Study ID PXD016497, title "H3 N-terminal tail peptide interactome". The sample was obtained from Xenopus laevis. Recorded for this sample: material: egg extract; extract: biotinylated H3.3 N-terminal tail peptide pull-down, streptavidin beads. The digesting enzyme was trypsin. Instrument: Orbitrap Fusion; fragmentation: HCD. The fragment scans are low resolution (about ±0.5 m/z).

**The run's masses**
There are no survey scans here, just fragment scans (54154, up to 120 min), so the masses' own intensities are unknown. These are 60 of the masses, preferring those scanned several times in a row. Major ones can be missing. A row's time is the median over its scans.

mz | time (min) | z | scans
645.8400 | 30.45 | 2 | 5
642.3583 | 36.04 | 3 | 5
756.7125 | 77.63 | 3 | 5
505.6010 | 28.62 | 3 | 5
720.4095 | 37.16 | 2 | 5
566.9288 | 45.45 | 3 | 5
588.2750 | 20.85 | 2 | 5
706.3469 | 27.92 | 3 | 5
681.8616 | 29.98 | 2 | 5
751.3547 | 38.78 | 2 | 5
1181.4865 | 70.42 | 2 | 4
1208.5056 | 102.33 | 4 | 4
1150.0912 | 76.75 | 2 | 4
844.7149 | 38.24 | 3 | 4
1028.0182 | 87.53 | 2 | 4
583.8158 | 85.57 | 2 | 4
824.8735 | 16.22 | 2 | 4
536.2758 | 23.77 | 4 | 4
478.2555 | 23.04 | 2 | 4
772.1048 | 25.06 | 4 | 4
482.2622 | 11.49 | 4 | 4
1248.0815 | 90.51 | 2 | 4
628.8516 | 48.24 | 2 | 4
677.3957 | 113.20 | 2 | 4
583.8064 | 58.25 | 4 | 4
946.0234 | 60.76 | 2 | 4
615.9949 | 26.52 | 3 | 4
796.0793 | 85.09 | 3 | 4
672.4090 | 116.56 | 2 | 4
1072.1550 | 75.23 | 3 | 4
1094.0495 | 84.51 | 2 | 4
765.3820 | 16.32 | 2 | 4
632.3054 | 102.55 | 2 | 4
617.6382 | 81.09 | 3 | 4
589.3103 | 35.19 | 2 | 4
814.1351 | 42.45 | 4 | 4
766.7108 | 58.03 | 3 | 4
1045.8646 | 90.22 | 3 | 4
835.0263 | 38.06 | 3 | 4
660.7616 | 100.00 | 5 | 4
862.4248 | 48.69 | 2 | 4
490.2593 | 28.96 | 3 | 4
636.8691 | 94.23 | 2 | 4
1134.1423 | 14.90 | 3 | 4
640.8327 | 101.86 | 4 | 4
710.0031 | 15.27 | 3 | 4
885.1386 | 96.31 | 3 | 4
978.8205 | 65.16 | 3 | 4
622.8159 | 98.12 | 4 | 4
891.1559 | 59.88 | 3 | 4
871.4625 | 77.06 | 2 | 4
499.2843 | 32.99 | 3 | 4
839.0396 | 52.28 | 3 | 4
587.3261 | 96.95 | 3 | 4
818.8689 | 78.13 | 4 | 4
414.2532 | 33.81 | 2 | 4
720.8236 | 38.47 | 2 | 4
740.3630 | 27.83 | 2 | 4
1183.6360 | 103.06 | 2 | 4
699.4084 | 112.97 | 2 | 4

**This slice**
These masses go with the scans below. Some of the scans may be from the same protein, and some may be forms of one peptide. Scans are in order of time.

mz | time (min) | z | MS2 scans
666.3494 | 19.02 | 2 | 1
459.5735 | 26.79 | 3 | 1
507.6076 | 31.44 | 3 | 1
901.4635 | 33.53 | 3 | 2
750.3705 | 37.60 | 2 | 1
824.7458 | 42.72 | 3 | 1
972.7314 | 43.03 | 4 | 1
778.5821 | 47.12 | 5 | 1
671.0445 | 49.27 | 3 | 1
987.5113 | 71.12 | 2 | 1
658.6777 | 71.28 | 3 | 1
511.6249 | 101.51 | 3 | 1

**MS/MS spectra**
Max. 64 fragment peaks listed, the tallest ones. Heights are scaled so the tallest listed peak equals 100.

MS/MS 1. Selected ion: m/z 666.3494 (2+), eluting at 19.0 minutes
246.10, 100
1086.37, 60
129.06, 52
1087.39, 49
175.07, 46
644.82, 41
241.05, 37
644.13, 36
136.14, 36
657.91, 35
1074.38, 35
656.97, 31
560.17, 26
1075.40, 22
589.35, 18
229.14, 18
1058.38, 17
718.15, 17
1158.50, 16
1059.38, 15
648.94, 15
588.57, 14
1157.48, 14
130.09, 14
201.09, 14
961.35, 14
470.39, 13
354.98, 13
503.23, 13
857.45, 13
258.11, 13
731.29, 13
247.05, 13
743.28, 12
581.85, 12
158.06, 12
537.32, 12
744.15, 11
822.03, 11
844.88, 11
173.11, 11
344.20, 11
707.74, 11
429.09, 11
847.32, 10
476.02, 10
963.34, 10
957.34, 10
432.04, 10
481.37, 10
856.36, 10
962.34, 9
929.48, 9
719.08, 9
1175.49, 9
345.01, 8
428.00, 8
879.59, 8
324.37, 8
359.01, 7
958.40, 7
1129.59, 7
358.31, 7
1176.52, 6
First choice: TRLNEELTEAR (prob. 0.99)
From: Eukaryotic Translation initiation factor 4 gamma 1 isoform X1 (eif4g1.L, A0A8J0V8H5)
Assigned peaks: 158.06: y1-NH3, 175.07: y1, 229.14: y2-NH3, 241.05: b2-NH3, 246.10: y2, 258.11: b2, 358.31: y3-NH3, 476.02: y4, 481.37: y8(2+), 589.35: y5, 656.97: precursor-H2O(2+), 718.15: y6, 719.08: y6 isotope, 743.28: b6, 847.32: y7, 856.36: b7, 957.34: b8, 958.40: b8 isotope, 961.35: y8, 962.34: y8 isotope, 1074.38: y9, 1075.40: y9 isotope, 1086.37: b9, 1087.39: b9 isotope, 1129.59: a10, 1157.48: b10

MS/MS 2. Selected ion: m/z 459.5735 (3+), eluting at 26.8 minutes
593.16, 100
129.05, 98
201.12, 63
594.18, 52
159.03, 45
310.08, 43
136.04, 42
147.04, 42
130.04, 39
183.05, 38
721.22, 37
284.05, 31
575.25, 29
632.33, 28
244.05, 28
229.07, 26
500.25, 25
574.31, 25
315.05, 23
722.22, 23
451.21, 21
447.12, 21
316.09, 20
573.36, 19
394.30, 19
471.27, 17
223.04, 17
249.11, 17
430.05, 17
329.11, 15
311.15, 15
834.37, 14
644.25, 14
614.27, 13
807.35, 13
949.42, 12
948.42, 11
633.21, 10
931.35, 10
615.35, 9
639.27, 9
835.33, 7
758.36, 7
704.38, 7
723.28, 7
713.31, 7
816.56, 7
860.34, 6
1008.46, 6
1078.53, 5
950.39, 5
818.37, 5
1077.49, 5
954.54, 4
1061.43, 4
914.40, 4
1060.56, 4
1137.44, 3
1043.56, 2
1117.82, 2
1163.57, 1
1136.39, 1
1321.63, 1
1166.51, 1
First choice: LDAENIKPGEYK (prob. 0.99)
From: Eukaryotic Translation initiation factor 4 gamma 1 isoform X1 (eif4g1.L, A0A8J0V8H5)
Assigned peaks: 129.05: y1-H2O, 136.04: Imm-Y, 147.04: y1, 201.12: a2, 229.07: b2, 310.08: y2, 329.11: b6(2+), 575.25: y5-H2O or y10(2+), 593.16: y5, 594.18: y5 isotope, 632.33: y11(2+), 639.27: b6-NH3, 704.38: y6-NH3, 721.22: y6, 834.37: y7, 835.33: y7 isotope, 948.42: y8, 1077.49: y9

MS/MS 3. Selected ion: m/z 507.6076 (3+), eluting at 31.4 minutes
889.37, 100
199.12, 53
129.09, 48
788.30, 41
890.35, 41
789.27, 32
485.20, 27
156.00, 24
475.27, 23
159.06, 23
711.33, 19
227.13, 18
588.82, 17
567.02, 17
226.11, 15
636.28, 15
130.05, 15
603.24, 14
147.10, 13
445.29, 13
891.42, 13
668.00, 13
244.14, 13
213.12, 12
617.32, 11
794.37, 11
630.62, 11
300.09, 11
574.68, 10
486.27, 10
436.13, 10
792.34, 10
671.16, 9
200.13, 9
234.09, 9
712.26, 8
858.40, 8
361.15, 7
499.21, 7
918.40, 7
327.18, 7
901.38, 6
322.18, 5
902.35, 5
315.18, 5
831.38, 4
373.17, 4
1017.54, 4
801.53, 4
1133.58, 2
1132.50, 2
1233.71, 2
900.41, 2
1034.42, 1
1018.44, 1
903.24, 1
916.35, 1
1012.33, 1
First choice: VSTTDKPGVTVNFR (prob. 0.99)
From: Eukaryotic Translation initiation factor 4 gamma 1 isoform X1 (eif4g1.L, A0A8J0V8H5)
Assigned peaks: 159.06: a2, 322.18: y2, 361.15: a4, 436.13: y3, 445.29: y8(2+), 485.20: b10-NH3(2+) or b10-H2O(2+), 567.02: y10(2+), 617.32: y11(2+), 636.28: y5, 668.00: y12(2+), 711.33: y13(2+) or b7-H2O, 792.34: y7, 889.37: y8, 890.35: y8 isotope, 1017.54: y9, 1018.44: y9 isotope, 1132.50: y10, 1233.71: y11

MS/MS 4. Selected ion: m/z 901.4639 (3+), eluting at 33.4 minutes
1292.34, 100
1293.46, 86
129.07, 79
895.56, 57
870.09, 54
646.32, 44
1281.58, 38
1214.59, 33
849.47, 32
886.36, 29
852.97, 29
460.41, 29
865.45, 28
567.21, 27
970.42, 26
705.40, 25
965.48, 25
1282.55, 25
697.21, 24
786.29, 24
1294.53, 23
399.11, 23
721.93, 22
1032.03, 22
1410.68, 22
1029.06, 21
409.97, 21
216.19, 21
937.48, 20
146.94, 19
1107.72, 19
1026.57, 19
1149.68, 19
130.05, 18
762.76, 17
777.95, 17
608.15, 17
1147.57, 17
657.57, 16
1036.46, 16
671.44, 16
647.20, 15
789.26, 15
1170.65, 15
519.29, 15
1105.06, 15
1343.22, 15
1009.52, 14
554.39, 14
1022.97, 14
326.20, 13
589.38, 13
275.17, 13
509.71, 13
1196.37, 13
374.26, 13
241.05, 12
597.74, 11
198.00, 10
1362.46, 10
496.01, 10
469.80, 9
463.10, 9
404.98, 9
First choice: REIPAPTATVASSKPSMSEDELEKK via the M+1 peak (prob. 0.99)
From: Eukaryotic Translation initiation factor 4 gamma 1 isoform X1 (eif4g1.L, A0A8J0V8H5)
Assigned peaks: 129.07: a1, 146.94: y1, 275.17: y2, 399.11: b3, 554.39: b11(2+), 567.21: b5, 597.74: b12(2+), 646.32: y5, 647.20: y5 isotope, 705.40: b14(2+), 849.47: y24(3+), 937.48: b9, 1036.46: b10, 1149.68: b22(2+), 1214.59: b23(2+), 1281.58: b13, 1282.55: b13 isotope, 1292.34: y11, 1293.46: y11 isotope

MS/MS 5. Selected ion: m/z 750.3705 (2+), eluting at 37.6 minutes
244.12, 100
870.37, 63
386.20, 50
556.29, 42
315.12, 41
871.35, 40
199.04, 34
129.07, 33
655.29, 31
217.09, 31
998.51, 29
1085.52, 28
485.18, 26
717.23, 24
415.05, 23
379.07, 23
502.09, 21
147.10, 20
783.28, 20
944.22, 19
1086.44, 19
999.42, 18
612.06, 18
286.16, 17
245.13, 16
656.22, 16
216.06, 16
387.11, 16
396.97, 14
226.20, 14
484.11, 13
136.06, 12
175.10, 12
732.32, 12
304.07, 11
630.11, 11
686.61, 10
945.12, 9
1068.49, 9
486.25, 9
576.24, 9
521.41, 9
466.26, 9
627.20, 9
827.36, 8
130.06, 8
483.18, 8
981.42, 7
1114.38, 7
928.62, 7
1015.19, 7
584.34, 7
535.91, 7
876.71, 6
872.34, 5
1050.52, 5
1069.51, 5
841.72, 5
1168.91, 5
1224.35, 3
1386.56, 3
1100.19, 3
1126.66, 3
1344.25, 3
First choice: [Gln->pyro-Glu]-QSSESQSQVAVAAPK (prob. 0.99)
From: Eukaryotic Translation initiation factor 4 gamma 1 isoform X1 (eif4g1.L, A0A8J0V8H5)
Assigned peaks: 129.07: y1-H2O, 147.10: y1, 199.04: b2, 244.12: y2, 286.16: b3, 315.12: y3, 386.20: y4, 396.97: b4-H2O, 415.05: b4, 484.11: b5-H2O, 485.18: y5 or b5-NH3, 502.09: b5, 556.29: y6, 612.06: b6-H2O, 630.11: b6, 655.29: y7, 656.22: y7 isotope, 717.23: b7, 783.28: y8, 870.37: y9, 871.35: y9 isotope, 944.22: b9, 945.12: b9 isotope, 981.42: y10-NH3, 998.51: y10, 999.42: y10 isotope, 1068.49: y11-NH3, 1069.51: y11-NH3 isotope, 1085.52: y11, 1086.44: y11 isotope, 1114.38: b11

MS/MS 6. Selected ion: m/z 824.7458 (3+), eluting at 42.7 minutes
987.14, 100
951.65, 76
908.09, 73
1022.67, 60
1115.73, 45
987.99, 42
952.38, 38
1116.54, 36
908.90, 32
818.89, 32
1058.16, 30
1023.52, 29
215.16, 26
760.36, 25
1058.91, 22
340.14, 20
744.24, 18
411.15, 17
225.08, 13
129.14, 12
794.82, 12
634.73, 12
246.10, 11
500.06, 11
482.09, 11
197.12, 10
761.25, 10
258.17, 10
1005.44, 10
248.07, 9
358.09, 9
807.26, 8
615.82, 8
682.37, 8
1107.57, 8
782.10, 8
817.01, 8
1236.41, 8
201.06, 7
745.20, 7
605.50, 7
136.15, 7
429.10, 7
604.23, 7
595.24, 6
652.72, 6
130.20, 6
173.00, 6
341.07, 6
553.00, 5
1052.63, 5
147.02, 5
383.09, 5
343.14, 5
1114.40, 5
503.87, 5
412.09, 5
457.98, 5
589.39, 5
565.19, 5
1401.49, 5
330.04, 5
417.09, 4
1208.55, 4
First choice: ELDAAASPEEKTRLNEELTEAR (prob. 0.90)
From: Eukaryotic Translation initiation factor 4 gamma 1 isoform X1 (eif4g1.L, A0A8J0V8H5)
Assigned peaks: 215.16: a2 or b4(2+), 225.08: b2-H2O, 246.10: y2, 340.14: b3-H2O, 358.09: b3, 411.15: b4-H2O, 412.09: b4-H2O isotope, 429.10: b4, 482.09: b5-H2O, 500.06: b5, 589.39: y5, 615.82: y10(2+), 634.73: y16(3+), 682.37: y18(3+), 744.24: y20(3+), 794.82: y13(2+), 818.89: precursor-H2O(3+), 908.09: y15(2+), 951.65: y16(2+), 987.14: y17(2+), 1022.67: y18(2+), 1058.16: y19(2+), 1114.40: b20(2+), 1115.73: y20(2+)

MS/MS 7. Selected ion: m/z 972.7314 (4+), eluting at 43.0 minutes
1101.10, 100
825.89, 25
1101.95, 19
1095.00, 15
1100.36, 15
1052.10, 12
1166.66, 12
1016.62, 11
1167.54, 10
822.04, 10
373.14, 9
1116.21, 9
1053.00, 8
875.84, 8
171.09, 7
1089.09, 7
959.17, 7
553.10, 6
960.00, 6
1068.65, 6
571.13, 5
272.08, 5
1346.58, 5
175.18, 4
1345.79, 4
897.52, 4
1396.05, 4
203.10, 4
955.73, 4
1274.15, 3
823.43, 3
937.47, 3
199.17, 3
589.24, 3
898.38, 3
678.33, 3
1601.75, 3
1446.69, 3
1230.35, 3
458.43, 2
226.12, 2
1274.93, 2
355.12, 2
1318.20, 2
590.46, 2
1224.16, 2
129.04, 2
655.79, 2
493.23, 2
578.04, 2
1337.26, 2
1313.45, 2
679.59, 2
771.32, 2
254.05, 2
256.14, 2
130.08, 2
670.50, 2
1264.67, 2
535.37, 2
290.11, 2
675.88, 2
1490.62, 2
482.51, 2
First choice: TTSTPTPPQSTVGSSEVQANGESVHHVTVVVRPDDGSK (prob. 0.90)
From: Eukaryotic Translation initiation factor 4 gamma 1 isoform X1 (eif4g1.L, A0A8J0V8H5)
Assigned peaks: 129.04: y1-H2O, 175.18: a2, 203.10: b2, 272.08: b3-H2O, 290.11: b3, 373.14: b4-H2O, 589.24: b6, 1016.62: y19(2+), 1052.10: y20(2+), 1095.00: y32-NH3(3+) or y32-H2O(3+), 1116.21: y21(2+), 1166.66: y34(3+), 1230.35: y23(2+), 1345.79: y26(2+), 1601.75: y31(2+)

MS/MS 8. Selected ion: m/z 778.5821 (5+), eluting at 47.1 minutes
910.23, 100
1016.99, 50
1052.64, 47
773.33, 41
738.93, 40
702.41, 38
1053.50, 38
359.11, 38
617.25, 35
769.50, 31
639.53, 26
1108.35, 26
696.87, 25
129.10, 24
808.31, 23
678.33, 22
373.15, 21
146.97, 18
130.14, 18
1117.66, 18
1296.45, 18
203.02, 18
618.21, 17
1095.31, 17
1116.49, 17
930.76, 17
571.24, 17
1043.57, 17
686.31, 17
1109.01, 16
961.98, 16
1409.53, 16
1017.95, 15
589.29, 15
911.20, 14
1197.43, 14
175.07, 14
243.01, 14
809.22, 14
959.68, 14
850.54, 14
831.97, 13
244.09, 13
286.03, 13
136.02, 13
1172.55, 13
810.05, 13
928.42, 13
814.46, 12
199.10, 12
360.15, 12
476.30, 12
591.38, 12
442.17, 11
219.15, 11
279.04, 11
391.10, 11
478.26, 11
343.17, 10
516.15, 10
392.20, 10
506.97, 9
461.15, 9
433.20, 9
Relative to scan 7, the neutral mass is about 0.98 Da heavier. The peaks in common include scan 7's b2, b6, y19(2+) and y21(2+).
First choice: TTSTPTPPQSTVGSSEVQAN[Deamidated]GESVHHVTVVVRPDDGSK (prob. 0.85); something unlisted (prob. 0.15)
From: Eukaryotic Translation initiation factor 4 gamma 1 isoform X1 (eif4g1.L, A0A8J0V8H5)
Assigned peaks: 129.10: y1-H2O, 146.97: y1, 175.07: a2, 203.02: b2, 373.15: b4-H2O, 391.10: b4, 571.24: b6-H2O, 589.29: b6, 686.31: b7, 702.41: y20(3+), 773.33: y14(2+), 959.68: y18(2+), 1016.99: y19(2+), 1043.57: y20-H2O(2+), 1052.64: y20(2+), 1116.49: y21(2+), 1172.55: y11, 1409.53: b28(2+)

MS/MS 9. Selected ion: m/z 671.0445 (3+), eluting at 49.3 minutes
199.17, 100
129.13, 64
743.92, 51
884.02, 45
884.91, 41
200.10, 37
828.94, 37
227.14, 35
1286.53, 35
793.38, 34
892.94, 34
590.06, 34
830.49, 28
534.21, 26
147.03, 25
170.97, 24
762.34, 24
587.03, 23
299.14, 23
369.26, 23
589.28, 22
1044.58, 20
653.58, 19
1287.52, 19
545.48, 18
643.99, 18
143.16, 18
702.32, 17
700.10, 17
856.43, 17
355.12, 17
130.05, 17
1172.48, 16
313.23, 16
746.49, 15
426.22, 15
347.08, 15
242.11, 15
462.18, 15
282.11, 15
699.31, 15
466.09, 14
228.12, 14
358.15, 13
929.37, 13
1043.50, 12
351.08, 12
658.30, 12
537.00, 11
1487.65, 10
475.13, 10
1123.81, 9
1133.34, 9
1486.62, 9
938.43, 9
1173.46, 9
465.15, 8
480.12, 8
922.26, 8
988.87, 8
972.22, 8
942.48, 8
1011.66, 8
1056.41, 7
First choice: IIQAVSLNENVQLNKAEK (prob. 0.99)
From: a variant or close relative of Eukaryotic Translation initiation factor 4 gamma 1 isoform X1 (eif4g1.L, A0A8J0V8H5)
Assigned peaks: 129.13: y1-H2O, 147.03: y1, 199.17: a2, 227.14: b2, 347.08: y3, 355.12: b3, 426.22: b4, 465.15: y8(2+), 475.13: y4, 587.03: y10(2+), 589.28: y5, 643.99: y11(2+), 702.32: y6, 743.92: y13(2+), 793.38: y14(2+), 828.94: y15(2+), 830.49: y7, 884.02: y16-H2O(2+), 892.94: y16(2+), 929.37: y8, 1043.50: y9, 1172.48: y10, 1173.46: y10 isotope, 1286.53: y11, 1287.52: y11 isotope, 1486.62: y13, 1487.65: y13 isotope

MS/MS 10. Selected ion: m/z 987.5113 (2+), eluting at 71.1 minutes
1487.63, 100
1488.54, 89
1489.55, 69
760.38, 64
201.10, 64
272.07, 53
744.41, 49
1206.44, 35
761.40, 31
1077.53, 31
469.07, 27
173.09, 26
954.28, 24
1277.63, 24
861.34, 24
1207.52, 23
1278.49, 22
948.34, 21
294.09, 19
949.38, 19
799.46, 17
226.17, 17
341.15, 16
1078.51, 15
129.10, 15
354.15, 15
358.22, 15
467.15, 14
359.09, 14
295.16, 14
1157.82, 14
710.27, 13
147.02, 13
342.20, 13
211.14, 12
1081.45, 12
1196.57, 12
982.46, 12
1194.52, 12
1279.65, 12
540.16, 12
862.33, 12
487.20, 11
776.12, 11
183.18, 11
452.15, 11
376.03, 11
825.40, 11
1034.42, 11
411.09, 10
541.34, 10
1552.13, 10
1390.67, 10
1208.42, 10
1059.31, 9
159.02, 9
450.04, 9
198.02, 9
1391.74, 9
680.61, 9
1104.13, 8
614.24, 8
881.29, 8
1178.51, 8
First choice: SLASQPLAEESTPQQIFK (prob. 0.99)
From: Eukaryotic Translation initiation factor 4 gamma 1 isoform X1 (eif4g1.L, A0A8J0V8H5)
Assigned peaks: 129.10: y1-H2O, 147.02: y1, 173.09: a2, 183.18: b2-H2O, 201.10: b2, 272.07: b3, 294.09: y2, 341.15: b4-H2O, 469.07: b5-H2O, 487.20: b5, 744.41: y13(2+), 760.38: y6, 761.40: y6 isotope, 861.34: y7, 862.33: y7 isotope, 948.34: y8, 1077.53: y9, 1078.51: y9 isotope, 1196.57: b12-H2O, 1206.44: y10, 1207.52: y10 isotope, 1277.63: y11, 1278.49: y11 isotope, 1390.67: y12, 1391.74: y12 isotope, 1487.63: y13, 1488.54: y13 isotope

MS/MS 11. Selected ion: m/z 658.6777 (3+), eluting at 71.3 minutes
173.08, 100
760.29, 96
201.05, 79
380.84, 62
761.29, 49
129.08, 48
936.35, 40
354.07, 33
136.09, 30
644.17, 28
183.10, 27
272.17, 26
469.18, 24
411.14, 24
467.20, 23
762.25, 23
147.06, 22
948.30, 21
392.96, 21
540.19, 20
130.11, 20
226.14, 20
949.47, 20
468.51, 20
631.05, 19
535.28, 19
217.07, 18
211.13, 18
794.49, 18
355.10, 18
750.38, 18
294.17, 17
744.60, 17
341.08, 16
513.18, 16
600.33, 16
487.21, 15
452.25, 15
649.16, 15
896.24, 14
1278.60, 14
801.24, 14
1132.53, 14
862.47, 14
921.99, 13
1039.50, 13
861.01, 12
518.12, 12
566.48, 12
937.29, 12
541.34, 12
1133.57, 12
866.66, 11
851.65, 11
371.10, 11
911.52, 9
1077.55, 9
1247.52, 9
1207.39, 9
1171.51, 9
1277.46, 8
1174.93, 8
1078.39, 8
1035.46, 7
The same neutral mass as scan 10, at another charge and at about the same time. Recurring here: that scan's b5, y1, y2, y6, y8, y9, y11 and y13(2+).
First choice: SLASQPLAEESTPQQIFK (prob. 0.99)
From: Eukaryotic Translation initiation factor 4 gamma 1 isoform X1 (eif4g1.L, A0A8J0V8H5)
Assigned peaks: 129.08: y1-H2O, 147.06: y1, 173.08: a2, 183.10: b2-H2O, 201.05: b2, 272.17: b3, 294.17: y2, 341.08: b4-H2O, 380.84: y6(2+), 469.18: b5-H2O, 487.21: b5, 535.28: y4, 744.60: y13(2+), 750.38: b8-H2O, 760.29: y6, 761.29: y6 isotope, 948.30: y8, 1077.55: y9, 1078.39: y9 isotope, 1277.46: y11

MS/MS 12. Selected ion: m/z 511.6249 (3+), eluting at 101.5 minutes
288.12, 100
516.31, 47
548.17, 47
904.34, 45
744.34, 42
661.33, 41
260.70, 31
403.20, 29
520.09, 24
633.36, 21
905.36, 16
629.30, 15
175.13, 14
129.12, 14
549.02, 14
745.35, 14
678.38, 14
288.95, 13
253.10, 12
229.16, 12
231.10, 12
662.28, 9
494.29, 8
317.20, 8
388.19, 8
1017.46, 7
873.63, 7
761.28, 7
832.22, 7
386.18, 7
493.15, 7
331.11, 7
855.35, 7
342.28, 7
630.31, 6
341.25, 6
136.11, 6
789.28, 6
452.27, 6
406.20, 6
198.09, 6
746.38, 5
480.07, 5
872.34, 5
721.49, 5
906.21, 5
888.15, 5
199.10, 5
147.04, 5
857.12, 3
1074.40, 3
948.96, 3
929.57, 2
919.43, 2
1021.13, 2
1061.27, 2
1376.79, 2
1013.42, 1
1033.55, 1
First choice: IRFMLQDLIDLR (prob. 0.80); IRFMLQDIIDLR (prob. 0.15)
From: Eukaryotic Translation initiation factor 4 gamma 1 isoform X1 (eif4g1.L, A0A8J0V8H5)
Assigned peaks for the leading candidate: 175.13: y1, 253.10: b2-NH3, 288.12: y2, 331.11: b5(2+), 403.20: y3, 493.15: y8(2+), 516.31: y4, 548.17: b4, 549.02: b4 isotope, 629.30: y5, 630.31: y5 isotope, 633.36: a5, 661.33: b5, 662.28: b5 isotope, 744.34: y6, 745.35: y6 isotope, 789.28: b6, 855.35: y7-NH3, 872.34: y7, 904.34: b7, 905.36: b7 isotope, 1017.46: b8

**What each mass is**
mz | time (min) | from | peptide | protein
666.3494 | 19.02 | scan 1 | TRLNEELTEAR | eif4g1.L
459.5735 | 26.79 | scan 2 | LDAENIKPGEYK | eif4g1.L
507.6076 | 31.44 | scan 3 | VSTTDKPGVTVNFR | eif4g1.L
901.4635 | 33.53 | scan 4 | REIPAPTATVASSKPSMSEDELEKK via the M+1 peak | eif4g1.L
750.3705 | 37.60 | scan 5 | [Gln->pyro-Glu]-QSSESQSQVAVAAPK | eif4g1.L
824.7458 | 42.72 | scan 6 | ELDAAASPEEKTRLNEELTEAR | eif4g1.L
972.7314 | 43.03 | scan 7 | TTSTPTPPQSTVGSSEVQANGESVHHVTVVVRPDDGSK | eif4g1.L
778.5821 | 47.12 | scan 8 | TTSTPTPPQSTVGSSEVQAN[Deamidated]GESVHHVTVVVRPDDGSK | eif4g1.L
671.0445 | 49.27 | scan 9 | IIQAVSLNENVQLNKAEK | a variant or close relative of eif4g1.L
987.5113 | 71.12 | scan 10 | SLASQPLAEESTPQQIFK | eif4g1.L
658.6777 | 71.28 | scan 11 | SLASQPLAEESTPQQIFK | eif4g1.L
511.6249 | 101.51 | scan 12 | IRFMLQDLIDLR (I or L uncertain) | eif4g1.L

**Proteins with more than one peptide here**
- Scans 1, 2, 3, 4, 5, 6, 7, 8, 9, 10, 11 and 12: 10 peptides of Eukaryotic Translation initiation factor 4 gamma 1 isoform X1 (eif4g1.L, A0A8J0V8H5) or of its close relatives.